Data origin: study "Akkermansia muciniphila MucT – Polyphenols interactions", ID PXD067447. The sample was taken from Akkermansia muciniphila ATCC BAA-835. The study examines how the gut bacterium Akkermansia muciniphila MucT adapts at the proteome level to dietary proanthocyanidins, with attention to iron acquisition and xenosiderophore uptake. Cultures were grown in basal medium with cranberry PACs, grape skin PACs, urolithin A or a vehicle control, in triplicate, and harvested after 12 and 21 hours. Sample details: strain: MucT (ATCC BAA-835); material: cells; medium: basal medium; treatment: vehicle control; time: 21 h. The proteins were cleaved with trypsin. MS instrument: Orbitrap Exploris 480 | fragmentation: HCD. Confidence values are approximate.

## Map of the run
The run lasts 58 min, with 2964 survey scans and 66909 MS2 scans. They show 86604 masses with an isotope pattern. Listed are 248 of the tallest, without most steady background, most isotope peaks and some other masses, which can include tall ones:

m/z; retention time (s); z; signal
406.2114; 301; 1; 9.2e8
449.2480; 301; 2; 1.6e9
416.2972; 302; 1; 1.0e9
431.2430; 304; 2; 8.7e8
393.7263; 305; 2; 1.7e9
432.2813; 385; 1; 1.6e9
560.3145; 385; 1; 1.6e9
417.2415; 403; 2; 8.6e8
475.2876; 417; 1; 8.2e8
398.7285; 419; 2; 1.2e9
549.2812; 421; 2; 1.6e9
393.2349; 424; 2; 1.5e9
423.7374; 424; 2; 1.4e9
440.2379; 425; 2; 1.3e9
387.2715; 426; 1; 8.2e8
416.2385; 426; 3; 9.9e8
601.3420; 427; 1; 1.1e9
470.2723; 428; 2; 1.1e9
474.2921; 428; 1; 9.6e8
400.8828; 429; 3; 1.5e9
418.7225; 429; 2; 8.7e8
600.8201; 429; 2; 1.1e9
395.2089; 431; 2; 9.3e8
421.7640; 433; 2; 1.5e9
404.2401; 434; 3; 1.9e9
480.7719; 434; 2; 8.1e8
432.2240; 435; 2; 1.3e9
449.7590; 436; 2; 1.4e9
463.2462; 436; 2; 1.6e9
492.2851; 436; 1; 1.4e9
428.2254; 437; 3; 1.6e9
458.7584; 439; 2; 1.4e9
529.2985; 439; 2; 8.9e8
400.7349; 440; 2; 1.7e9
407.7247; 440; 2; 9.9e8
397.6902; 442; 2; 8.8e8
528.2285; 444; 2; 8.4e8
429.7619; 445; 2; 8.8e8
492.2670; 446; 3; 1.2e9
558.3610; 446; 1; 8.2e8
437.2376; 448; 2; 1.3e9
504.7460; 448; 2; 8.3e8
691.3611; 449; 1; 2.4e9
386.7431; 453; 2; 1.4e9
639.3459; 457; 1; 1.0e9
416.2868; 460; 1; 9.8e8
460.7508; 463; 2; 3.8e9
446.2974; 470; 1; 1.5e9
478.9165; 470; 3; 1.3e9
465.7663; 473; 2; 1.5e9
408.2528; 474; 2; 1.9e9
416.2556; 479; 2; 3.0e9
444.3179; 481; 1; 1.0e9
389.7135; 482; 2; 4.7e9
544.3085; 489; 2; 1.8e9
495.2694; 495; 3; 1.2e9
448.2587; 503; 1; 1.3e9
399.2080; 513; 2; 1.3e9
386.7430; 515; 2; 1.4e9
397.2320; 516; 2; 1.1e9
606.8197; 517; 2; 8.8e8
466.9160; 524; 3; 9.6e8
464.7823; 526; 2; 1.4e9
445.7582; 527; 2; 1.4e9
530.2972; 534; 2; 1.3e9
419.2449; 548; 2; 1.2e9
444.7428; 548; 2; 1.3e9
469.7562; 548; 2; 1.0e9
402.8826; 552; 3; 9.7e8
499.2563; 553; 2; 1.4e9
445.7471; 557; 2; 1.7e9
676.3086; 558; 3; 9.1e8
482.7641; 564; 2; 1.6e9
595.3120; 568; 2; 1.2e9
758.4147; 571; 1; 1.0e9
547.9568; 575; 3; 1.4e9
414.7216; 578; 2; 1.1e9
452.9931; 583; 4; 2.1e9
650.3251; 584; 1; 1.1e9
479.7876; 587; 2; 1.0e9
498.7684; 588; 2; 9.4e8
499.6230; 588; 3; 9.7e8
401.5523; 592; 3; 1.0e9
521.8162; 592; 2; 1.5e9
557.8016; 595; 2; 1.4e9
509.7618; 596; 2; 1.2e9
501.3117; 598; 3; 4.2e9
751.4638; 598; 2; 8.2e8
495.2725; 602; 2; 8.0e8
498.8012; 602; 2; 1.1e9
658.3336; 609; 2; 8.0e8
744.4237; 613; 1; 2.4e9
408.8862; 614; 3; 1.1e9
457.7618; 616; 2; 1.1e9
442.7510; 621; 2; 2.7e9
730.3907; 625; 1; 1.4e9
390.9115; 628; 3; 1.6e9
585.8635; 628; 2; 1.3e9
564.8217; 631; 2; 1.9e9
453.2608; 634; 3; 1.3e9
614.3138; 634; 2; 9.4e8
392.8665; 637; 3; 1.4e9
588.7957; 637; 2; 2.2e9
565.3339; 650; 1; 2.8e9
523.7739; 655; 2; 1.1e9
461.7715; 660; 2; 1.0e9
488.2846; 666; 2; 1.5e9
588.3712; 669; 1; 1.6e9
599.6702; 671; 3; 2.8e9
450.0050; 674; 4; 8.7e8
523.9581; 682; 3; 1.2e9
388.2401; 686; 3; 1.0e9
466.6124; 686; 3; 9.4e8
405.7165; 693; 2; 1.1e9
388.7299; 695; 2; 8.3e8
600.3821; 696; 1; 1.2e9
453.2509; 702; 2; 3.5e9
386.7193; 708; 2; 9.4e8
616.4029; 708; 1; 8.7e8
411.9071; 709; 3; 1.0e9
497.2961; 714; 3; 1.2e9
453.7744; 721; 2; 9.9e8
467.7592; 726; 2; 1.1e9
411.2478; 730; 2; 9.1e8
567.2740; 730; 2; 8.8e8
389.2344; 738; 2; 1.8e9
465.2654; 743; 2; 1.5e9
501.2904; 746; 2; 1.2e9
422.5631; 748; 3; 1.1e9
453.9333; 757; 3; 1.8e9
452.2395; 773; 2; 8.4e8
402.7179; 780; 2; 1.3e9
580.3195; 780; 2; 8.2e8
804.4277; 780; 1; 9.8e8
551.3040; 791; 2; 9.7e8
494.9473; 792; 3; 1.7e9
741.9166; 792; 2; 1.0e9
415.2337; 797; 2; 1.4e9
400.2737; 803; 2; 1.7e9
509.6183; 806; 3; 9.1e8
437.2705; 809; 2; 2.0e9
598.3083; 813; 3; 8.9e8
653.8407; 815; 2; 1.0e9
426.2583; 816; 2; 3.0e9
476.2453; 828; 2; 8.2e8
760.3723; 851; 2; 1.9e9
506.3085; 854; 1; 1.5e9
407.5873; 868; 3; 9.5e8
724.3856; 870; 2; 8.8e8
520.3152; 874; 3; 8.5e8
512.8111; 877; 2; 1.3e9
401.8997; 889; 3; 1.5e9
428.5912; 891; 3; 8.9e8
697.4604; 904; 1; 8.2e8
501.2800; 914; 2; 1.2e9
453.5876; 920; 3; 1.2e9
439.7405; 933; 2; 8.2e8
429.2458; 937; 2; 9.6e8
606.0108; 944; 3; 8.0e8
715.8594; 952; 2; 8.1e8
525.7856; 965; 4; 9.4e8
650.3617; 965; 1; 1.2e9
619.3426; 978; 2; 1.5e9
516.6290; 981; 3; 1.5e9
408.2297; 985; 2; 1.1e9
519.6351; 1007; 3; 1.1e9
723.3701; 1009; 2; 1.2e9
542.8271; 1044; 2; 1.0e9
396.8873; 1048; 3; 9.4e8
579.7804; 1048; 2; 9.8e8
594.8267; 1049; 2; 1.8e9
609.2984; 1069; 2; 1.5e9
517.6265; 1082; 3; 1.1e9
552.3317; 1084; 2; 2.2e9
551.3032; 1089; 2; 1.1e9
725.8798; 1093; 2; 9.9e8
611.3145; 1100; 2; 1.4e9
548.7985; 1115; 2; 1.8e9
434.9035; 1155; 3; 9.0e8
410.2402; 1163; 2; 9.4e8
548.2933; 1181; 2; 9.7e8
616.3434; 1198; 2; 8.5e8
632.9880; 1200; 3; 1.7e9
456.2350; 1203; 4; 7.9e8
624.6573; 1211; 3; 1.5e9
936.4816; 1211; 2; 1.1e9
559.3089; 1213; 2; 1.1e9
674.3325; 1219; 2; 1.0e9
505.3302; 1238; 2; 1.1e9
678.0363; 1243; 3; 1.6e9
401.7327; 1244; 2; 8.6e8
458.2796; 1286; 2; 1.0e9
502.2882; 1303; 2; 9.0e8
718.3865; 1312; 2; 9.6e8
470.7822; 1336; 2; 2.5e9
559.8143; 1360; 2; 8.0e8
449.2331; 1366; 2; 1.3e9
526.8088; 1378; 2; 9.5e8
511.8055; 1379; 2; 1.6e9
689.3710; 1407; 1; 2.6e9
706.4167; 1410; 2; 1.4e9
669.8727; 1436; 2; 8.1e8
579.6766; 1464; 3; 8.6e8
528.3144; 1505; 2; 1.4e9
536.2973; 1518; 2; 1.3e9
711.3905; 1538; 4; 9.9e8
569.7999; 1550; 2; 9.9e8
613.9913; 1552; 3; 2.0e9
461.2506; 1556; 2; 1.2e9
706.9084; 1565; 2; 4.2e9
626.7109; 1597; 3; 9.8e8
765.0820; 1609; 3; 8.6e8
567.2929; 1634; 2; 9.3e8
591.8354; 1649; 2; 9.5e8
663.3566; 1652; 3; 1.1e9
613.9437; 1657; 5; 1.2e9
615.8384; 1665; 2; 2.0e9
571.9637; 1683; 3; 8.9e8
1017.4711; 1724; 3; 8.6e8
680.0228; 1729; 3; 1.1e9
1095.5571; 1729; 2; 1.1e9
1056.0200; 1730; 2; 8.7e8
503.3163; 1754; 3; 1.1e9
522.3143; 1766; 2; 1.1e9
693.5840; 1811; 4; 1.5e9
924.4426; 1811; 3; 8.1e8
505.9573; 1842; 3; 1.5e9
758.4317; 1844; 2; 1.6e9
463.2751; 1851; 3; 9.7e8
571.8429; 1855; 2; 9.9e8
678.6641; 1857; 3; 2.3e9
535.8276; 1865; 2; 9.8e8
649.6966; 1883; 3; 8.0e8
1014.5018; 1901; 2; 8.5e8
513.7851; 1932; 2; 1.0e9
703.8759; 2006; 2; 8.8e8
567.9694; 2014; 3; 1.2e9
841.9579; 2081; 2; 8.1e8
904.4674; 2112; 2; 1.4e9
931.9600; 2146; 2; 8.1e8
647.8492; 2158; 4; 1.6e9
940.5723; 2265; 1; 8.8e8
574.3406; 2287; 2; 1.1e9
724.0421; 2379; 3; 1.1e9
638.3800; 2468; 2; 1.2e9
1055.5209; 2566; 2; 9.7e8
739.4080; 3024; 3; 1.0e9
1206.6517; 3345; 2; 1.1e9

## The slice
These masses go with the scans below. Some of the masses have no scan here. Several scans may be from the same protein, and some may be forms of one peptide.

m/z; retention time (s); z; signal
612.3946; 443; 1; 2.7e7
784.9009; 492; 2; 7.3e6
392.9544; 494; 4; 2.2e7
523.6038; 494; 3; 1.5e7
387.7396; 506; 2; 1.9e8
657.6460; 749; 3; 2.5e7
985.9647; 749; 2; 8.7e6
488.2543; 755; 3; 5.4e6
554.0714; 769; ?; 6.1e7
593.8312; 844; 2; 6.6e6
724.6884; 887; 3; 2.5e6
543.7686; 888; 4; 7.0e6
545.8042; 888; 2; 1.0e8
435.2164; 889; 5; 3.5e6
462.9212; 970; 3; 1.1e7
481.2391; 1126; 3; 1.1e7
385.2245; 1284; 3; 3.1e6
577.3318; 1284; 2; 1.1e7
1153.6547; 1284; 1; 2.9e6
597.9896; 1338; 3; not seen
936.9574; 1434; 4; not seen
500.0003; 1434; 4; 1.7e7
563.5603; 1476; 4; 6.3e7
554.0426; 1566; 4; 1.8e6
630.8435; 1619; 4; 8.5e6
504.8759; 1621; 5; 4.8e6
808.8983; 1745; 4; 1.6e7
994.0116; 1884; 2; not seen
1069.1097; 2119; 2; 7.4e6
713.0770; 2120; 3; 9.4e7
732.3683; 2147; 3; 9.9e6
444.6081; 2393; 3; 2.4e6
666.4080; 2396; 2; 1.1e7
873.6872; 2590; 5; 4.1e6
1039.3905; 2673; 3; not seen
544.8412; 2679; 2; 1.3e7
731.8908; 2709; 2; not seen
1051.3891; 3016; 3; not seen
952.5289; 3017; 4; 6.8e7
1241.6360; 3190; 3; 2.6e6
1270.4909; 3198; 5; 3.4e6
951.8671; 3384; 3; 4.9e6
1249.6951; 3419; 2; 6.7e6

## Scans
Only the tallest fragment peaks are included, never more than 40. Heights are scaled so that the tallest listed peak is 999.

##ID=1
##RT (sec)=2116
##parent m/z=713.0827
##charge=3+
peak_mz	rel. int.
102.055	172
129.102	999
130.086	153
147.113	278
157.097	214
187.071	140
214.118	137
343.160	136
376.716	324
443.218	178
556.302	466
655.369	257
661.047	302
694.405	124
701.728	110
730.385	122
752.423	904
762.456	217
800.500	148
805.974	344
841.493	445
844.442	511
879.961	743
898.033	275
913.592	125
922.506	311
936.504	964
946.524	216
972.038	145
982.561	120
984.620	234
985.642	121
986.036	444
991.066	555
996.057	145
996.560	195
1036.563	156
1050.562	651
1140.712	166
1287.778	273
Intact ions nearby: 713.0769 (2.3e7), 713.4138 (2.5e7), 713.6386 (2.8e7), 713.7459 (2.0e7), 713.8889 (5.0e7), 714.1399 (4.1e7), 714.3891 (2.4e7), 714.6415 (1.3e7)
ID: GVGELASHVFGVAISRPTLVK (good, 90%)
Source protein: Cell division protein FtsA (ftsA, B2ULV3)
Fragment annotation: 102.055 imm(E), 129.102 a2, 130.086 y1-NH3, 147.113 y1, 157.097 b2, 187.071 int. GE, 214.118 b3, 343.160 b4, 661.047 y19 3+, 762.456 y14 2+, 800.500 y7, 805.974 y15 2+, 841.493 y16 2+, 898.033 y17 2+, 913.592 y8, 946.524 b19 2+, 982.561 y19-NH3 2+, 984.620 y9, 991.066 y19 2+, 996.057 b20 2+, 996.560 b20 2+ isotope, 1140.712 y11, 1287.778 y12
Apparently also in the isolation window: AALQGSYIVRREDIDAIVEPVLMHR/4 at m/z 713.64, with 443.218 y3, 556.302 y4, 655.369 y5, 752.423 y6

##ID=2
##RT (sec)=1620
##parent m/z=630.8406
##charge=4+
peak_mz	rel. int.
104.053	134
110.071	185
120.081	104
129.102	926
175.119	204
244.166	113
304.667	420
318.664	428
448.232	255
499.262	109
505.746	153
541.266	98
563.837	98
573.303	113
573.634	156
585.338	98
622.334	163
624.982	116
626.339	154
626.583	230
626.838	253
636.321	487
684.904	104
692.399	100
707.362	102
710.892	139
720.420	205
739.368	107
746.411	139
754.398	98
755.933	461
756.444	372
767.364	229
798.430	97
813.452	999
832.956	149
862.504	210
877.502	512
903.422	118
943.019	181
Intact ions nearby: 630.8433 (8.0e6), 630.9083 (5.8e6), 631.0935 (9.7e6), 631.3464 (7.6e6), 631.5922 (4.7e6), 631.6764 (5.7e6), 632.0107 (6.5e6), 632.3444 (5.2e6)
ID: VRGEGHMKDAAIERNVLNEIIR (firm, 99%)
Source protein: Cell division protein FtsA (ftsA, B2ULV3)
Fragment annotation: 104.053 imm(M), 110.071 imm(H), 120.081 b2-NH3 2+, 175.119 y1, 318.664 b6 2+, 448.232 b8 2+, 499.262 b5, 505.746 b9 2+, 541.266 b10 2+, 563.837 y9 2+, 585.338 y15 3+, 626.339 b17 3+, 626.583 p-NH3 4+, 626.838 p-NH3 4+ isotope, 636.321 b6, 684.904 y11 2+, 707.362 b19 3+, 720.420 y12 2+, 739.368 a7, 755.933 y13 2+, 767.364 b7, 813.452 y14 2+, 877.502 y15 2+, 943.019 y16 2+

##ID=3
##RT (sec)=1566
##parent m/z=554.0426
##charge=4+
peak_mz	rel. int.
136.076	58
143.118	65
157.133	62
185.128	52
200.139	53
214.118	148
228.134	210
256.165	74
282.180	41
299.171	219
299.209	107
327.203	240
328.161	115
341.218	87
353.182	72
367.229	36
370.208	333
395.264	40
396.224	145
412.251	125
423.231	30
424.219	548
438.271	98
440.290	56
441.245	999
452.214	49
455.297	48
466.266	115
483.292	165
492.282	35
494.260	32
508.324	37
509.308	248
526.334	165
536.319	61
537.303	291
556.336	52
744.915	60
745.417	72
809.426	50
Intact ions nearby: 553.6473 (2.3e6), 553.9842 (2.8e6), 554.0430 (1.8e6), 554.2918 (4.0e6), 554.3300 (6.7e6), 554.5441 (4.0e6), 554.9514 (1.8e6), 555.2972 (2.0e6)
ID: ALYFTPDRIPEGTHAGQLAR (tentative, 60%) or none of these (tentative, 40%)
Source protein: Membrane-fusion protein-like protein (Amuc_1060, B2UR01), if the peptide is right
Fragment annotation: 136.076 imm(Y), 157.133 a2, 185.128 b2, 809.426 y15 2+

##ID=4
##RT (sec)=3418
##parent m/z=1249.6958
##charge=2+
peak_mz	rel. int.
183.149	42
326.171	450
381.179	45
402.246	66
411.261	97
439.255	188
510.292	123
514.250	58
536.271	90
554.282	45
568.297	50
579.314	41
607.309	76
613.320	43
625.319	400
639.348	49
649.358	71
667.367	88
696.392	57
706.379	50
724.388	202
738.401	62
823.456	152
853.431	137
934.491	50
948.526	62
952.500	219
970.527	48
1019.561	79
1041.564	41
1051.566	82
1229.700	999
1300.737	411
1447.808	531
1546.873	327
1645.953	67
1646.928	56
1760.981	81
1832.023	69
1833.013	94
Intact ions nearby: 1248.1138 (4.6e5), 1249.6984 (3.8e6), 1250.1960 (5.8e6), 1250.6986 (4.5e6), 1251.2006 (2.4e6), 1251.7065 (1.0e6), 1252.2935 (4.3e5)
ID: EVPLDIADVVFAPIATAQFVLNR (good, 90%)
Source protein: Cell division protein FtsA (ftsA, B2ULV3)
Fragment annotation: 326.171 b3, 402.246 y3, 411.261 a4, 439.255 b4, 510.292 int. PLDIA, 536.271 b5-H2O, 554.282 b5, 625.319 int. PLDIAD, 649.358 b6-H2O, 667.367 b6, 738.401 b7, 853.431 b8, 934.491 b9-H2O, 948.526 y8, 952.500 b9, 1019.561 y9, 1051.566 b10, 1229.700 y11, 1300.737 y12, 1447.808 y13, 1546.873 y14, 1645.953 y15, 1760.981 y16

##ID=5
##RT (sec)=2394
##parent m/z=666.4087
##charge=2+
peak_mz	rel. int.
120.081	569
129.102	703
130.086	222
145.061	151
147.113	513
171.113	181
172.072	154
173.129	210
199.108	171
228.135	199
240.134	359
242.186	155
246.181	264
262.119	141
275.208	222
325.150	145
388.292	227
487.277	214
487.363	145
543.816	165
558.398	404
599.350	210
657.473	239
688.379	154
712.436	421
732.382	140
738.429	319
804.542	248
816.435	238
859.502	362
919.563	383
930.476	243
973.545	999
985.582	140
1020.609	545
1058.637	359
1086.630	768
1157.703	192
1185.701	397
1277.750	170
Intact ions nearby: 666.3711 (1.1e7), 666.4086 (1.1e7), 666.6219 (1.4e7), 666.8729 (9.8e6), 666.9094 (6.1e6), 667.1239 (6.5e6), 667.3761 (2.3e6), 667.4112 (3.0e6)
ID: SRLLEIFNLVK (firm, 99%)
Source protein: Cell division protein FtsA (ftsA, B2ULV3)
Fragment annotation: 120.081 imm(F), 129.102 y1-H2O, 130.086 y1-NH3, 147.113 y1, 228.135 int. NL, 246.181 y2, 262.119 int. FN, 487.277 b8 2+, 543.816 b9 2+, 599.350 b5, 712.436 b6, 859.502 b7, 973.545 b8, 1058.637 a9, 1086.630 b9, 1157.703 a10, 1185.701 b10
Apparently also in the isolation window: GSLNGASFRVPTPTGSLTDFVAVLKK/4 at m/z 666.37, with 145.061 b2, 275.208 y2, 388.292 y3, 487.363 y4, 558.398 y5, 919.563 y8, 1020.609 y9, 1277.750 y12

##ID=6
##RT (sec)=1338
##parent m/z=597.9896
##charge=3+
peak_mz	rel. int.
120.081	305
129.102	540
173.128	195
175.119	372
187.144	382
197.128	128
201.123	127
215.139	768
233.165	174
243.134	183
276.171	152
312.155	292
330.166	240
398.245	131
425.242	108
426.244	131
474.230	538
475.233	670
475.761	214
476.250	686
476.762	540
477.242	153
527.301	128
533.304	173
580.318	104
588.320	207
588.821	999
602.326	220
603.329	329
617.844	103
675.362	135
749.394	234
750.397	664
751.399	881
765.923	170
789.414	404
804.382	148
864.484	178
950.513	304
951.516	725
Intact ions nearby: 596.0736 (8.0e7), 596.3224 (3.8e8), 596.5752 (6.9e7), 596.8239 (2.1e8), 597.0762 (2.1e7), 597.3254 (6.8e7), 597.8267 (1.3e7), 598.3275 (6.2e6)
ID: TLDIDC[Propionamide]HIIHGIKSR (speculative, 35%) or none of these (fair, 65%)
Source protein: Cell division protein FtsA (ftsA, B2ULV3), if the peptide is right
Fragment annotation: 175.119 y1, 187.144 a2, 197.128 b2-H2O, 215.139 b2, 312.155 b3-H2O, 330.166 b3, 425.242 b4-H2O, 617.844 y10 2+, 675.362 y11 2+, 789.414 y13 2+

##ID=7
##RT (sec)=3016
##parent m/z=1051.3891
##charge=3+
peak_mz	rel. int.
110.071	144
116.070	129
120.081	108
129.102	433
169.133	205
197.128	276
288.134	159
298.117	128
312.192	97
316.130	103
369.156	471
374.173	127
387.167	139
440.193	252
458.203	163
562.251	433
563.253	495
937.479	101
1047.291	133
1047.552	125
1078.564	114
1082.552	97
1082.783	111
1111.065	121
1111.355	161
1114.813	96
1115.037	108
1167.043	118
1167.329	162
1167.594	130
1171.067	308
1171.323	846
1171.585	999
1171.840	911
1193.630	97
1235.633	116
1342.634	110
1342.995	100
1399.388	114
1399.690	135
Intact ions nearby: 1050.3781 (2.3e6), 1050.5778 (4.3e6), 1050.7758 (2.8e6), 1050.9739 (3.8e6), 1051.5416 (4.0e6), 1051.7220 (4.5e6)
ID: unassigned

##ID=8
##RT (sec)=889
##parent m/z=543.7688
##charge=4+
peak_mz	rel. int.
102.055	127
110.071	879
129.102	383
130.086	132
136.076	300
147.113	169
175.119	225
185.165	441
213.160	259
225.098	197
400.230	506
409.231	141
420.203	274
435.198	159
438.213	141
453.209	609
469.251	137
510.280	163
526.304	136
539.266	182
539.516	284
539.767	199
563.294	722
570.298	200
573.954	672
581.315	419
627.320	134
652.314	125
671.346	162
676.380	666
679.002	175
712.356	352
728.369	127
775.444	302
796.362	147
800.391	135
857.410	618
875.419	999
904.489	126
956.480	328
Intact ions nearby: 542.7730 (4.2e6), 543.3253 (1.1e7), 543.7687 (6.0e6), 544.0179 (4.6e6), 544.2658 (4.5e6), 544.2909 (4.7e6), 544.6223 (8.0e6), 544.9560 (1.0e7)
ID: HSLDMRFEKVEETSHGAAK (good, 90%)
Source protein: Membrane-fusion protein-like protein (Amuc_1060, B2UR01)
Fragment annotation: 102.055 imm(E), 110.071 imm(H), 129.102 y1-H2O, 130.086 y1-NH3, 147.113 y1, 225.098 b2, 435.198 b4-H2O, 453.209 b4, 539.266 p-H2O 4+, 539.516 p-NH3 4+, 539.767 p-NH3 4+ isotope, 570.298 y6, 573.954 y15 3+, 671.346 y7, 679.002 y18 3+, 800.391 y8
Apparently also in the isolation window: IVYMATPHR/2 at m/z 544.29, with 175.119 y1, 213.160 b2, 409.231 y3, 510.280 y4, 581.315 y5, 712.356 y6, 875.419 y7

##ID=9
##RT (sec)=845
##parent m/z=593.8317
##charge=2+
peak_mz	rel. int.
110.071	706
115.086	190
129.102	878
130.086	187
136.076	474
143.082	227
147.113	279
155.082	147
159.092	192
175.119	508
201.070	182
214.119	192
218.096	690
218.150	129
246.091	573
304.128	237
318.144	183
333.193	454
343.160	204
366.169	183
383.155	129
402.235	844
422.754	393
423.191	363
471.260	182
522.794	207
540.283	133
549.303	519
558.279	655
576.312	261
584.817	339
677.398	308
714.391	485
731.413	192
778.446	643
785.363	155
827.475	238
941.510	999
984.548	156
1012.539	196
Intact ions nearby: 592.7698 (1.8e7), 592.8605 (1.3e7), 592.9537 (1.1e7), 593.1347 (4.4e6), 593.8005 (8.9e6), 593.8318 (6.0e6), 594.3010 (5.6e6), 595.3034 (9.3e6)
ID: AAAELGTLRER (firm, 99%)
Source protein: Membrane-fusion protein-like protein (Amuc_1060, B2UR01)
Fragment annotation: 115.086 a2, 143.082 b2, 175.119 y1, 214.119 b3, 343.160 b4, 422.754 y7 2+, 522.794 y9 2+, 549.303 y10-H2O 2+, 714.391 y6-NH3, 731.413 y6, 827.475 y7-NH3, 984.548 a10, 1012.539 b10

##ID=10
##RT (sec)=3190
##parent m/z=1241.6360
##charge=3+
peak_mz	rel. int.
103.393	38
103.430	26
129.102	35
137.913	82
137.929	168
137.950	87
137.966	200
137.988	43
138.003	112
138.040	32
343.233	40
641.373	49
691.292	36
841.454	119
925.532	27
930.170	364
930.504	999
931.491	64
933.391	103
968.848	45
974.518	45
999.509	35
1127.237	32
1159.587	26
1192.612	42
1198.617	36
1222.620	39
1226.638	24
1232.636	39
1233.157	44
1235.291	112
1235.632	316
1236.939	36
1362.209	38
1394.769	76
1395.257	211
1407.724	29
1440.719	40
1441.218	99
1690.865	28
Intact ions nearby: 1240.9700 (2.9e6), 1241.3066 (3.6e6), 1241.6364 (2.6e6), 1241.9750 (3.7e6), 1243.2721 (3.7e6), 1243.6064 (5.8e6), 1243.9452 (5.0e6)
ID: NGAPSYLDDPRYCTAIGLIRYAQILDAELPQQR at M+2 (tentative, 55%) or none of these (tentative, 45%)
Source protein: Cell division protein FtsA (ftsA, B2ULV3), if the peptide is right
Fragment annotation: 641.373 y5, 841.454 y7, 933.391 b9, 1235.291 p-NH3 3+, 1235.632 p-NH3 3+ isotope, 1440.719 b26 2+, 1441.218 b26 2+ isotope

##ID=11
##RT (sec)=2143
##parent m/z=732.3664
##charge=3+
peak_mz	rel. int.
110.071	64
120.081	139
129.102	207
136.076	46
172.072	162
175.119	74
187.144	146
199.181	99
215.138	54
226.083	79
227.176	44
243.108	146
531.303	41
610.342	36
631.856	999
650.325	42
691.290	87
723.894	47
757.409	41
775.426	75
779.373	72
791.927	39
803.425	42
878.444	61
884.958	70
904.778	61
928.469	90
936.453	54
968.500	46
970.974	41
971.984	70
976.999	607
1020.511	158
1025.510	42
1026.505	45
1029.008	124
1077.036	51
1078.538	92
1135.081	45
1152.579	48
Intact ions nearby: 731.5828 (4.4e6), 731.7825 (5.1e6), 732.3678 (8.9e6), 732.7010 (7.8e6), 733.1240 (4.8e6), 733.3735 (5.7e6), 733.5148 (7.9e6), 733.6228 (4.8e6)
ID: NGAPSYLDDPRYCTAIGLIR (good, 90%)
Source protein: Cell division protein FtsA (ftsA, B2ULV3)
Fragment annotation: 136.076 imm(Y), 172.072 b2, 175.119 y1, 199.181 int. LI-CO, 226.083 b3-NH3, 227.176 int. LI, 243.108 b3, 631.856 y11 2+, 691.290 int. PSYLDD, 803.425 y14 2+, 884.958 y15 2+, 928.469 y16 2+, 976.999 y17 2+

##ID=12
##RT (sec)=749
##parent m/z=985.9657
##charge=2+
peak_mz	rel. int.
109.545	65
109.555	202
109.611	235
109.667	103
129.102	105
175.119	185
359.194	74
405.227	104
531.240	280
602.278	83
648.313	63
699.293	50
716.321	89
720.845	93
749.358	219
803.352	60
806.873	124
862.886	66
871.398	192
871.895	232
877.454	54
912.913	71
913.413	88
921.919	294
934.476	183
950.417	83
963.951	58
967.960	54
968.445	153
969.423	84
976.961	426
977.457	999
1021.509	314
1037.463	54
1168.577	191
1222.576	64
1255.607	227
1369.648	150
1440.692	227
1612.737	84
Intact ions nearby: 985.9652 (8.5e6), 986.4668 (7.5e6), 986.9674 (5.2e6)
ID: KTEGDANSFSGKTNEMVR (firm, 99%)
Source protein: Cell division protein FtsA (ftsA, B2ULV3)
Fragment annotation: 175.119 y1, 359.194 b3, 405.227 y3, 531.240 b5, 602.278 b6, 648.313 y5, 699.293 b7-NH3, 716.321 b7, 720.845 y13 2+, 749.358 y6, 803.352 b8, 806.873 y15 2+, 862.886 y16-NH3 2+, 871.398 y16 2+, 871.895 y16 2+ isotope, 877.454 y7, 912.913 y17-H2O 2+, 913.413 y17-H2O 2+ isotope, 921.919 y17 2+, 934.476 y8, 950.417 b9, 976.961 p-H2O 2+, 977.457 p-NH3 2+, 1021.509 y9, 1168.577 y10, 1222.576 b12, 1255.607 y11, 1369.648 y12, 1440.692 y13, 1612.737 y15

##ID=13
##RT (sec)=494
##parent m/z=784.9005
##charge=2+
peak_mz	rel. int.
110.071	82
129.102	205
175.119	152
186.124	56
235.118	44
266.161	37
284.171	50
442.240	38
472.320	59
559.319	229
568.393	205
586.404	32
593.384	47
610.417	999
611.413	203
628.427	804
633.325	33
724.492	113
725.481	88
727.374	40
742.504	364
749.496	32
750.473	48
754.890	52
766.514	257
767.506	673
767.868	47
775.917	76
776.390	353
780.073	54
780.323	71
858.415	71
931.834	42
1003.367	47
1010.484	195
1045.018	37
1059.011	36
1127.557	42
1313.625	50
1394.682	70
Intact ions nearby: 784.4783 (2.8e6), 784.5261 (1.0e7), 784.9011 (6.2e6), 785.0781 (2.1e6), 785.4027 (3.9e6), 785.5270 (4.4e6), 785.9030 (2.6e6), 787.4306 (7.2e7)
ID: VRGEGHMKDAAIER (good, 90%)
Source protein: Cell division protein FtsA (ftsA, B2ULV3)
Fragment annotation: 110.071 imm(H), 175.119 y1, 442.240 b4, 559.319 y5, 633.325 b12 2+, 776.390 p-NH3 2+, 1010.484 b9, 1127.557 y10, 1313.625 y12, 1394.682 b13

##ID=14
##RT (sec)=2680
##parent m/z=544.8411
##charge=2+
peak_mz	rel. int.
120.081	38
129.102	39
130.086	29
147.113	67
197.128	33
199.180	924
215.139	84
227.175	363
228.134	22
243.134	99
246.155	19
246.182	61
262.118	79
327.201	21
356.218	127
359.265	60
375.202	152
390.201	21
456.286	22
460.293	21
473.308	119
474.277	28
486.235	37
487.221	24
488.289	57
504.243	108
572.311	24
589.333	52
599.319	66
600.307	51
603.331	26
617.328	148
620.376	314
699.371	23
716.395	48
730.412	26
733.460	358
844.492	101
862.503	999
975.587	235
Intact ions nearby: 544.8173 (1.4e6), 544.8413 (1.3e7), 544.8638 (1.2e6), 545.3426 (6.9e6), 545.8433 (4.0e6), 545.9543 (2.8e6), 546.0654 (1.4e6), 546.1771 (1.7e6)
Compared with scan 5, this peptide measures about 243.14 Da lighter. Recurring here: scan 5's y1 and y2. Shifted by that mass: that scan's b5 to 356.218 (b3 here), b8 to 730.412 (b6 here).
ID: LLEIFNLVK (firm, 99%)
Source protein: Cell division protein FtsA (ftsA, B2ULV3)
Fragment annotation: 120.081 imm(F), 129.102 y1-H2O, 130.086 y1-NH3, 147.113 y1, 199.180 a2, 215.139 int. LE-CO, 227.175 b2, 228.134 int. NL, 243.134 int. LE, 246.182 y2, 262.118 int. FN, 327.201 int. NLV, 356.218 b3, 359.265 y3, 375.202 int. IFN, 390.201 int. EIF, 456.286 y4-NH3, 473.308 y4, 488.289 int. IFNL, 504.243 int. EIFN, 620.376 y5, 730.412 b6, 733.460 y6, 844.492 y7-H2O, 862.503 y7, 975.587 y8

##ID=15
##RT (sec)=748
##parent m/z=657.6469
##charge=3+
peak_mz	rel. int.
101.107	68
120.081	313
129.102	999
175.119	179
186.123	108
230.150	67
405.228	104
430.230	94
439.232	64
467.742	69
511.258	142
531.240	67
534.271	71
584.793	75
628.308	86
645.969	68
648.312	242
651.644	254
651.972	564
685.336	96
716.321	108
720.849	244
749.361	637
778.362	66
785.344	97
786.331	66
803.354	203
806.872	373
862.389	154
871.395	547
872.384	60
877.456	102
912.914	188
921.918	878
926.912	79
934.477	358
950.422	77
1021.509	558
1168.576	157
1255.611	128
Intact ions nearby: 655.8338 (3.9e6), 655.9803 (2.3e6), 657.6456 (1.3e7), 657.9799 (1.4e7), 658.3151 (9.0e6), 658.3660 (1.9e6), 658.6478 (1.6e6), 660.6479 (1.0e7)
The same neutral mass as scan 12, in a different charge state and at about the same time. The peaks in common include scan 12's y8, y9, y10, y11, y13 2+, y15 2+, y16 2+ and y17 2+.
ID: KTEGDANSFSGKTNEMVR (firm, 99%)
Source protein: Cell division protein FtsA (ftsA, B2ULV3)
Fragment annotation: 101.107 a1, 120.081 imm(F), 175.119 y1, 186.123 int. GK, 230.150 b2, 405.228 y3, 430.230 y7-H2O 2+, 439.232 y7 2+, 467.742 y8 2+, 511.258 y9 2+, 531.240 b5, 534.271 y4, 584.793 y10 2+, 628.308 y11 2+, 648.312 y5, 651.644 p-H2O 3+, 651.972 p-NH3 3+, 685.336 y12 2+, 716.321 b7, 720.849 y13 2+, 749.361 y6, 778.362 y14 2+, 785.344 b8-H2O, 786.331 b8-NH3, 803.354 b8, 806.872 y15 2+, 862.389 y16-H2O 2+, 871.395 y16 2+, 877.456 y7, 912.914 y17-H2O 2+, 921.918 y17 2+, 934.477 y8, 950.422 b9, 1021.509 y9, 1168.576 y10, 1255.611 y11

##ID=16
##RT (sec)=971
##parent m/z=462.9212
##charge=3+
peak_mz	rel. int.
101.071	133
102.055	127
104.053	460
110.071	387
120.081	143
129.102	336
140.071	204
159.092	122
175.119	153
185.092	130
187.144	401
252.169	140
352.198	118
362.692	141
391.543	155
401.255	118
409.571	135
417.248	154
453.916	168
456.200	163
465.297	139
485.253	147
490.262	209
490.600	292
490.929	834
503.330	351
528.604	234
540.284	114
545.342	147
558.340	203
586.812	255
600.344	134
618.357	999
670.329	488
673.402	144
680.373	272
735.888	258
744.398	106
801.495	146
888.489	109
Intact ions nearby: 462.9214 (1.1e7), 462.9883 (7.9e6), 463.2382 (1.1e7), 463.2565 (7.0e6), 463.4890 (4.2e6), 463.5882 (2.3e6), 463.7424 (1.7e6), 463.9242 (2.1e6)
ID: TLHFNGVDTVRK (firm, 99%)
Source protein: chitinase (Amuc_2164, B2UPU3)
Fragment annotation: 110.071 imm(H), 120.081 imm(F), 129.102 y1-H2O, 187.144 a2, 252.169 y4 2+, 352.198 b3, 391.543 y10 3+, 456.200 int. HFNG, 503.330 y4, 586.812 y10 2+, 600.344 y5-H2O, 618.357 y5, 670.329 b6, 888.489 y8
Apparently also in the isolation window: ETMQDEWKKQKLER/4 at m/z 462.99, with 175.119 y1, 417.248 y3, 545.342 y4, 673.402 y5, 801.495 y6

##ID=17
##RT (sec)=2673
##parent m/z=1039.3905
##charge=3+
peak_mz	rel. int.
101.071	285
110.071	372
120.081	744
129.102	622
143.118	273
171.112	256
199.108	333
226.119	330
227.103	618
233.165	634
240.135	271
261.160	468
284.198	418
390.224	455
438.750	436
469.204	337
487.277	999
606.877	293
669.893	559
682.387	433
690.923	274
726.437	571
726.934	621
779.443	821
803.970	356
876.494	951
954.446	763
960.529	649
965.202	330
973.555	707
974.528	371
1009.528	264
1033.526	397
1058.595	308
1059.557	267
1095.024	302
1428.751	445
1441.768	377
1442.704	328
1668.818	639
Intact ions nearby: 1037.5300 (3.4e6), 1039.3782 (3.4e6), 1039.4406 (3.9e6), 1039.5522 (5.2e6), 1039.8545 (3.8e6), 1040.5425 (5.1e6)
ID: no reliable match

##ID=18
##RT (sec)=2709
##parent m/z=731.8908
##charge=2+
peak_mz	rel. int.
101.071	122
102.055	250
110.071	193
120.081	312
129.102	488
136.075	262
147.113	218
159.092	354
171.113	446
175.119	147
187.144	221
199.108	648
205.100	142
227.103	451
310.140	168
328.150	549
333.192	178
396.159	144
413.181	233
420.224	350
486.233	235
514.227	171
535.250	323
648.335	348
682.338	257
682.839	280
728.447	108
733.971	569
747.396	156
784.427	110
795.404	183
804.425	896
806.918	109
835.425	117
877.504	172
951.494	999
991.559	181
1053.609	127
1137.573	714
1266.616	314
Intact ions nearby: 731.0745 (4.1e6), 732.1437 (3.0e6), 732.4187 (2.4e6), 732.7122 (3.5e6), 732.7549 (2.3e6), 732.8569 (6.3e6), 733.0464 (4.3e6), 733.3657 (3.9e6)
ID: unassigned

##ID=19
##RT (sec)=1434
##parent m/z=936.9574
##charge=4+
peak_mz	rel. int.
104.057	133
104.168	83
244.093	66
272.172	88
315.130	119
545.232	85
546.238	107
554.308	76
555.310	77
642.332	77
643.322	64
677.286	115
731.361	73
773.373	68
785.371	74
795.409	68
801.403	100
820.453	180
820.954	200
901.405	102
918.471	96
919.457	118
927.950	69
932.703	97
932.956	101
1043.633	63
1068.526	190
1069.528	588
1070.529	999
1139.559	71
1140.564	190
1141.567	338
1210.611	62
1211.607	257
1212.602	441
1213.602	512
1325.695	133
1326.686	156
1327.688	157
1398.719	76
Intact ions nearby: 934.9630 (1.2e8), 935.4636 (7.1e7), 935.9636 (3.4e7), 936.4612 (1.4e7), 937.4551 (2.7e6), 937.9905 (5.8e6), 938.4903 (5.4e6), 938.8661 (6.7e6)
ID: unassigned

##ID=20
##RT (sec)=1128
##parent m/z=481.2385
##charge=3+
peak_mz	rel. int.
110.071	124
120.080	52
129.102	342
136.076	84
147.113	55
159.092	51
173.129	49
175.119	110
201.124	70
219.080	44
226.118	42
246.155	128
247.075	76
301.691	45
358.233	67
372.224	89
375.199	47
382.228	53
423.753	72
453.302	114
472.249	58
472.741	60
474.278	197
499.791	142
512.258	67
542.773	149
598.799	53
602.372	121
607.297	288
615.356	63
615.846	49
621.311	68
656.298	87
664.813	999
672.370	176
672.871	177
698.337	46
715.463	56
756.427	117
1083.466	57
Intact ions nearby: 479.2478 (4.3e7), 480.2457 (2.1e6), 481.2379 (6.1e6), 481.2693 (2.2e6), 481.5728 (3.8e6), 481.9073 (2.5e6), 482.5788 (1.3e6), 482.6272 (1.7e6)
ID: IDEMRVWHEAR (firm, 99%)
Source protein: chitinase (Amuc_2164, B2UPU3)
Fragment annotation: 110.071 imm(H), 159.092 imm(W), 175.119 y1, 201.124 a2, 246.155 y2, 375.199 y3, 512.258 y4, 542.773 y8 2+, 607.297 y9 2+, 656.298 y10-NH3 2+, 664.813 y10 2+, 698.337 y5

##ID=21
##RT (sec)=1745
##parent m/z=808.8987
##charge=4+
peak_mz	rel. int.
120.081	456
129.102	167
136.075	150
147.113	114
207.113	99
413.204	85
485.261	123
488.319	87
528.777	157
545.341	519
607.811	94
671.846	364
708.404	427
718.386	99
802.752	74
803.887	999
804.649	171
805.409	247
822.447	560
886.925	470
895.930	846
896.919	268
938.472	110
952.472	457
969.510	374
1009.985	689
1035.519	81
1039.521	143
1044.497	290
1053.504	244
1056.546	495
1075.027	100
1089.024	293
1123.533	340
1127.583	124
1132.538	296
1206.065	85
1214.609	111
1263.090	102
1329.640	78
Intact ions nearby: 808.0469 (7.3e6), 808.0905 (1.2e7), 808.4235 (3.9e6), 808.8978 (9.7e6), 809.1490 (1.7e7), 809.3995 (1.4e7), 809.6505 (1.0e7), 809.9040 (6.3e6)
ID: AYRDIVSACAGVREDPSLDSASFNYGGGKVK (good, 90%)
Source protein: chitinase (Amuc_2164, B2UPU3)
Fragment annotation: 120.081 imm(F), 129.102 y1-H2O, 136.075 imm(Y), 147.113 y1, 207.113 a2, 413.204 int. DPSL, 485.261 y9 2+, 488.319 y5, 528.777 y10 2+, 545.341 y6, 607.811 y12 2+, 708.404 y7, 718.386 b6, 803.887 b15 2+, 804.649 p-NH3 4+, 822.447 y8, 886.925 b17-H2O 2+, 895.930 b17 2+, 952.472 b18 2+, 969.510 y9, 1009.985 b19 2+, 1039.521 y10-NH3, 1044.497 b20-H2O 2+, 1053.504 b20 2+, 1056.546 y10, 1089.024 b21 2+, 1123.533 b22-H2O 2+, 1127.583 y11, 1132.538 b22 2+, 1206.065 b23 2+, 1214.609 y12, 1263.090 b24 2+, 1329.640 y13

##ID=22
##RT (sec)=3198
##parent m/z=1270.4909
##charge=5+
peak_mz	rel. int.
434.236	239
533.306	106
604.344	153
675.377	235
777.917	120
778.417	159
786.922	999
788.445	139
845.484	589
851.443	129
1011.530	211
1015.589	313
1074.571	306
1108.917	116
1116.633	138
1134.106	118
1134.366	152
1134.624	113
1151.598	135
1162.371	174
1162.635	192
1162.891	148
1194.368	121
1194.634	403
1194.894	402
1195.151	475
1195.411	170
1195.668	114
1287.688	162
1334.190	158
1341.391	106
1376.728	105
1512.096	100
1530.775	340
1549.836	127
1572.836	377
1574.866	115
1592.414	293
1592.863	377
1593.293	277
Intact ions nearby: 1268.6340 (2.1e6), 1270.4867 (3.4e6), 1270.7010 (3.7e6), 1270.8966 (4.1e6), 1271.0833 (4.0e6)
ID: not identified

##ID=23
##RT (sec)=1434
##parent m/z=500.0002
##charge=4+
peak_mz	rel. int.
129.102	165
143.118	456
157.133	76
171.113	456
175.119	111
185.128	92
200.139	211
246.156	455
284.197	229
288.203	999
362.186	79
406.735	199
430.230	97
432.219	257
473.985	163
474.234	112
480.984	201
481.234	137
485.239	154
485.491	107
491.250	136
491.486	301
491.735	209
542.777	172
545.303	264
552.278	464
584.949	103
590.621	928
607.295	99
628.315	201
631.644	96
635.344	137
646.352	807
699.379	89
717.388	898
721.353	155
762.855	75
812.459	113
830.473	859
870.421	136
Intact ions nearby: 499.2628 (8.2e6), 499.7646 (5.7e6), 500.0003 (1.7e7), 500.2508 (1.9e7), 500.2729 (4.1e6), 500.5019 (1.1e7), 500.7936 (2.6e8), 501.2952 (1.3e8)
Compared with scan 20, the neutral mass is about 555.28 Da heavier. Shared peaks include that scan's y1, y2, y8 2+ and y9 2+.
ID: NLDGRIDEMRVWHEAR (firm, 99%)
Source protein: chitinase (Amuc_2164, B2UPU3)
Fragment annotation: 175.119 y1, 200.139 a2, 246.156 y2, 362.186 y8 3+, 481.234 y11 3+, 542.777 y8 2+, 552.278 y13 3+, 590.621 y14 3+, 607.295 y9 2+, 628.315 y15 3+, 721.353 y11 2+
Apparently also in the isolation window: AVLATLADAR/2 at m/z 500.79, with 171.113 b2, 284.197 b3, 432.219 y4, 545.303 y5, 646.352 y6, 717.388 y7, 830.473 y8

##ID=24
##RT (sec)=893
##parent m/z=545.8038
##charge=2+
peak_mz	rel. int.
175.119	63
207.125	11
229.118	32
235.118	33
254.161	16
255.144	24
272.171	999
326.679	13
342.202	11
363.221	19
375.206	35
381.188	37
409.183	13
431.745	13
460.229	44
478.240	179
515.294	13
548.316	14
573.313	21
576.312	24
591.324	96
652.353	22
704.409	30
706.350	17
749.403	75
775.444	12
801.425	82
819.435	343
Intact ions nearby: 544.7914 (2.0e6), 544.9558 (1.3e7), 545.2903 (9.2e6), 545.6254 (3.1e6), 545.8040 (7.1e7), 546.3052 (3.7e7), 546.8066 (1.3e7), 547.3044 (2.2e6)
ID: not identified

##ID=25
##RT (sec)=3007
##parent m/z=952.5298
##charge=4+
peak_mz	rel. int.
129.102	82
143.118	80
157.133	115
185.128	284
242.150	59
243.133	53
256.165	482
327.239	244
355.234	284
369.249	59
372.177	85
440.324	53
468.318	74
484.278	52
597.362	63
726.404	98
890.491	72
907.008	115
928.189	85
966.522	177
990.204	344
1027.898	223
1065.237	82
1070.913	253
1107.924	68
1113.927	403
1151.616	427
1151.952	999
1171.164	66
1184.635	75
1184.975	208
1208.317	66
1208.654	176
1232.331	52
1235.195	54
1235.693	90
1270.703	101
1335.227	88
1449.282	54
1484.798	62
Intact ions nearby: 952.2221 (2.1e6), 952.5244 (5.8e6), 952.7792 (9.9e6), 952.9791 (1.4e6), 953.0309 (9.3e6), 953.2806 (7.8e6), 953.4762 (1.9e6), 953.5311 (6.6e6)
ID: no reliable match

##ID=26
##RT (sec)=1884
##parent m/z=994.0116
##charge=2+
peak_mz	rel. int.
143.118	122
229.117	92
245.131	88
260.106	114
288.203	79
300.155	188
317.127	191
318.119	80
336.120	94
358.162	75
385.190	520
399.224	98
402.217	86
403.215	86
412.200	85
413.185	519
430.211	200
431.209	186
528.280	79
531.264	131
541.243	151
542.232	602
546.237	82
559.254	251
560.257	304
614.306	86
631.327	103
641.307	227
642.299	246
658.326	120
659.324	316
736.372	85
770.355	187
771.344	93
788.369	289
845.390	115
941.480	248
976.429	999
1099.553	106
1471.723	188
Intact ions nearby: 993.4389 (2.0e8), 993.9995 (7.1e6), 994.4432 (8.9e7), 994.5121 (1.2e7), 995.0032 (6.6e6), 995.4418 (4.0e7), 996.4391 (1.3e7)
ID: IMLSAPFQGTPGAGQGADIR (good, 90%)
Source protein: chitinase (Amuc_2164, B2UPU3)
Fragment annotation: 245.131 b2, 288.203 y2, 614.306 y13 2+, 736.372 y15 2+, 941.480 y10, 1099.553 y12, 1471.723 y15

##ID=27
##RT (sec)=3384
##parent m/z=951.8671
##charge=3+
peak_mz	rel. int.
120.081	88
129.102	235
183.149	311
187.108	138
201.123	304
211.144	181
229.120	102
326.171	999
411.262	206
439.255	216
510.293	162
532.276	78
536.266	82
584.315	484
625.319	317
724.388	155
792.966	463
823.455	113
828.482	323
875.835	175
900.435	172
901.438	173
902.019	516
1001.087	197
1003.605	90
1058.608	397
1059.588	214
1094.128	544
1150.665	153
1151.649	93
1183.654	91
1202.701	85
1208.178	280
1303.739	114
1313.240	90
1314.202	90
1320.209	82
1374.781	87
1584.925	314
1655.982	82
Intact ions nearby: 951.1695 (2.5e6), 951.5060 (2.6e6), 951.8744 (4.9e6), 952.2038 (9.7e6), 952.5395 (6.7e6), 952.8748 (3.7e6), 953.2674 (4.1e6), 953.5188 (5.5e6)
Compared with scan 4, this peptide measures about 355.20 Da heavier. Shared peaks include that scan's b3 and b4. Shifted by that mass: scan 4's y8 to 1303.739 (y11 here), y9 to 1374.781 (y12 here), y11 to 1584.925 (y14 here).
ID: EVPLDIADVVFAPIATAQFVLNRQVK (firm, 99%)
Source protein: Cell division protein FtsA (ftsA, B2ULV3)
Fragment annotation: 120.081 imm(F), 129.102 y1-H2O, 183.149 int. PL-CO, 201.123 a2, 211.144 int. PL, 229.120 b2, 326.171 b3, 411.262 a4, 439.255 b4, 510.293 int. PLDIA, 536.266 b5-H2O, 625.319 int. PLDIAD, 792.966 y14 2+, 828.482 y15 2+, 875.835 y24 3+, 902.019 y16 2+, 1001.087 y18 2+, 1003.605 y8, 1058.608 y19 2+, 1094.128 y20 2+, 1150.665 y21 2+, 1202.701 y10, 1208.178 y22 2+, 1303.739 y11, 1313.240 y24 2+, 1374.781 y12, 1584.925 y14, 1655.982 y15

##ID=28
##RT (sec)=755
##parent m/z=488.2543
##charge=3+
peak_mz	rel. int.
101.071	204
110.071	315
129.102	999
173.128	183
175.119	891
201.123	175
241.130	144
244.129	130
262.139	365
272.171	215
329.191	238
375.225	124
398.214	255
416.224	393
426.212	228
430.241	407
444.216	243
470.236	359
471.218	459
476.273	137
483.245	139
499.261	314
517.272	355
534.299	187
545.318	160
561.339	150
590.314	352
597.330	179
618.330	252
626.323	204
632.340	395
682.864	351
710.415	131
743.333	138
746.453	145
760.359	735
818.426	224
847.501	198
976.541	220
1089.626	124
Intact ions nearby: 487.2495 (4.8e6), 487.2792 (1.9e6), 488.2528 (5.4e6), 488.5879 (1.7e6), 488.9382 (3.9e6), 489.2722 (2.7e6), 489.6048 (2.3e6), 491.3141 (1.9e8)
ID: RTASTQDLNTLKD (firm, 99%)
Source protein: NADH-quinone oxidoreductase subunit K (nuoK, B2ULY3)
Fragment annotation: 101.071 imm(Q), 241.130 b2-NH3, 244.129 y2-H2O, 262.139 y2, 329.191 b3, 375.225 y3, 398.214 b4-H2O, 416.224 b4, 471.218 int. QDLN, 476.273 y4, 499.261 b5-H2O, 517.272 b5, 590.314 y5, 743.333 b7-NH3, 760.359 b7, 818.426 y7

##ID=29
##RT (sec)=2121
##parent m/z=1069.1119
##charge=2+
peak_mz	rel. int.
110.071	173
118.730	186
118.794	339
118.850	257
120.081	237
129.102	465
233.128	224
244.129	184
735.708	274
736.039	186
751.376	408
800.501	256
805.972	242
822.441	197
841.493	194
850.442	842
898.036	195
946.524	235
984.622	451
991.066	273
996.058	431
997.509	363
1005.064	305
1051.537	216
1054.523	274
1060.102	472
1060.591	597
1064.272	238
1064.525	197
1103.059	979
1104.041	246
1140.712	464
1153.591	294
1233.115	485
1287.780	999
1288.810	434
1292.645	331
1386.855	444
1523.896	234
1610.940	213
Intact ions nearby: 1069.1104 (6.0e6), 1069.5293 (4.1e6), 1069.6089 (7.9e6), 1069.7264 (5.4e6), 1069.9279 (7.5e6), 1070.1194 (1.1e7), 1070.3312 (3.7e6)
The same neutral mass as scan 1, in a different charge state and at about the same time. Recurring here: scan 1's y7, y9, y11, y12, y15 2+, y16 2+, y17 2+ and y19 2+.
ID: GVGELASHVFGVAISRPTLVK (firm, 99%)
Source protein: Cell division protein FtsA (ftsA, B2ULV3)
Fragment annotation: 110.071 imm(H), 120.081 imm(F), 129.102 a2, 751.376 b8, 800.501 y7, 805.972 y15 2+, 841.493 y16 2+, 850.442 b9, 898.036 y17 2+, 946.524 b19 2+, 984.622 y9, 991.066 y19 2+, 996.058 b20 2+, 997.509 b10, 1054.523 b11, 1060.102 p-H2O 2+, 1060.591 p-NH3 2+, 1140.712 y11, 1153.591 b12, 1287.780 y12, 1386.855 y13, 1523.896 y14, 1610.940 y15

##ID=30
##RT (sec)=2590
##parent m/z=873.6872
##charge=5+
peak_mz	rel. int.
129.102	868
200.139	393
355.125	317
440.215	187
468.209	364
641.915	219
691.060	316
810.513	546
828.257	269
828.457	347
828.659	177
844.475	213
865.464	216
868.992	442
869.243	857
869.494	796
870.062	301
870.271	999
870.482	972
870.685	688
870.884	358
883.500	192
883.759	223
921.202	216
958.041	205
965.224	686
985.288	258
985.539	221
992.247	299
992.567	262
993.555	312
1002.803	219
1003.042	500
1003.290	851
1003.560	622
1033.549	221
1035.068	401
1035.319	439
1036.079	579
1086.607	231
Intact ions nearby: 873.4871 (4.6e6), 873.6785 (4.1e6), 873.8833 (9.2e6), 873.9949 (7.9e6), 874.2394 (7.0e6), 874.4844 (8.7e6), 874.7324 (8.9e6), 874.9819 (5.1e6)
ID: unknown

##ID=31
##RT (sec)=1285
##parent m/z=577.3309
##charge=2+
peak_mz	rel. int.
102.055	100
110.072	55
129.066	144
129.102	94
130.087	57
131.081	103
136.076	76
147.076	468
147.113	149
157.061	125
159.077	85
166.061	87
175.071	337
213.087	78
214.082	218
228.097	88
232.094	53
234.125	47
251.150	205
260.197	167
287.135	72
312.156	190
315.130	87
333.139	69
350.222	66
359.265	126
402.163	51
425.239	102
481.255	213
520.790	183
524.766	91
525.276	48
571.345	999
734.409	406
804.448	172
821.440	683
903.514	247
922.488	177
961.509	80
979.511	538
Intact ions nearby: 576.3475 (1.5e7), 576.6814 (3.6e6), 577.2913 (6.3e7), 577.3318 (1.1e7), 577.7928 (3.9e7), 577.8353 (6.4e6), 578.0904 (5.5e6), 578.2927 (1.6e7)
ID: IHVGLEIGTSK (good, 90%)
Source protein: Cell division protein FtsA (ftsA, B2ULV3)
Fragment annotation: 102.055 imm(E), 110.072 imm(H), 129.102 y1-H2O, 130.087 y1-NH3, 147.113 y1, 251.150 b2, 350.222 b3, 520.790 y10 2+, 804.448 y8, 903.514 y9
Apparently also in the isolation window: SSGTSYPDVLK/2 at m/z 577.29, with 175.071 b2, 232.094 b3, 260.197 y2, 333.139 b4, 359.265 y3, 571.345 y5, 734.409 y6, 821.440 y7, 922.488 y8, 979.511 y9

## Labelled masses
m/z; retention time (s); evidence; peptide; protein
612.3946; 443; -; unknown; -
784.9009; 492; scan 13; VRGEGHMKDAAIER; ftsA
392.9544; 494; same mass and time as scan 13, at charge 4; VRGEGHMKDAAIER; ftsA
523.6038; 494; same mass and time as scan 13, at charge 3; VRGEGHMKDAAIER; ftsA
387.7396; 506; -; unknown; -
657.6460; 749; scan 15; KTEGDANSFSGKTNEMVR; ftsA
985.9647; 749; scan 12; KTEGDANSFSGKTNEMVR; ftsA
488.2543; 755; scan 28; RTASTQDLNTLKD; nuoK
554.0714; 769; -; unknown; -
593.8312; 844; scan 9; AAAELGTLRER; Membrane-fusion protein-like protein (B2UR01)
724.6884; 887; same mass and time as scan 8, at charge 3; HSLDMRFEKVEETSHGAAK; Membrane-fusion protein-like protein (B2UR01)
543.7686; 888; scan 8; HSLDMRFEKVEETSHGAAK; Membrane-fusion protein-like protein (B2UR01)
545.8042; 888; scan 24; unknown; -
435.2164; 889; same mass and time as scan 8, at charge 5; HSLDMRFEKVEETSHGAAK; Membrane-fusion protein-like protein (B2UR01)
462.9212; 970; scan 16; TLHFNGVDTVRK; chitinase (B2UPU3)
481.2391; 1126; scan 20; IDEMRVWHEAR; chitinase (B2UPU3)
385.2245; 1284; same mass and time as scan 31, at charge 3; IHVGLEIGTSK; ftsA
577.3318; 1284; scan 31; IHVGLEIGTSK; ftsA
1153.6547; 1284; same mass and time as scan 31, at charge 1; IHVGLEIGTSK; ftsA
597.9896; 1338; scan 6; TLDIDC[Propionamide]HIIHGIKSR (only a guess); ftsA, if the peptide is right
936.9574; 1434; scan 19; unknown; -
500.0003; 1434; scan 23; NLDGRIDEMRVWHEAR; chitinase (B2UPU3)
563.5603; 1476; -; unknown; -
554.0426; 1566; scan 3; ALYFTPDRIPEGTHAGQLAR (uncertain); Membrane-fusion protein-like protein (B2UR01), if the peptide is right
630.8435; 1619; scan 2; VRGEGHMKDAAIERNVLNEIIR; ftsA
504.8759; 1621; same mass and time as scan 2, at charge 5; VRGEGHMKDAAIERNVLNEIIR; ftsA
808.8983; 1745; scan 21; AYRDIVSACAGVREDPSLDSASFNYGGGKVK; chitinase (B2UPU3)
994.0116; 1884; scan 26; IMLSAPFQGTPGAGQGADIR; chitinase (B2UPU3)
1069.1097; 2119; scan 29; GVGELASHVFGVAISRPTLVK; ftsA
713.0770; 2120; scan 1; GVGELASHVFGVAISRPTLVK; ftsA
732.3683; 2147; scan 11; NGAPSYLDDPRYCTAIGLIR; ftsA
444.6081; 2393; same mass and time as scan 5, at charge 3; SRLLEIFNLVK; ftsA
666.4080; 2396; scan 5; SRLLEIFNLVK; ftsA
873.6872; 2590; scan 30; unknown; -
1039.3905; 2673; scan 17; unknown; -
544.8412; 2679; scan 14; LLEIFNLVK; ftsA
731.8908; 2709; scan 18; unknown; -
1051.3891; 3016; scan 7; unknown; -
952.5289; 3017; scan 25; unknown; -
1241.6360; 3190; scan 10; NGAPSYLDDPRYCTAIGLIRYAQILDAELPQQR at M+2 (uncertain); ftsA, if the peptide is right
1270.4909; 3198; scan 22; unknown; -
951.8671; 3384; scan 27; EVPLDIADVVFAPIATAQFVLNRQVK; ftsA
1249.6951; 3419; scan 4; EVPLDIADVVFAPIATAQFVLNR; ftsA

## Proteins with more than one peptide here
- Scans 1, 2, 4, 5, 11, 12, 13, 14, 15, 27, 29 and 31: 10 peptides of Cell division protein FtsA (ftsA, B2ULV3). These scans cover residues 6-16, 176-201, 258-308 and 335-375 of its 403 residues. Scans 6 and 10 may belong here too.
- Scans 8 and 9: 2 peptides of Membrane-fusion protein-like protein (Amuc_1060, B2UR01). These scans cover residues 123-141 and 206-216 of its 474 residues. Scan 3 may belong here too.
- Scans 16, 20, 21, 23 and 26: 5 peptides of chitinase (Amuc_2164, B2UPU3). These scans cover residues 698-713 and 895-957 of its 1233 residues.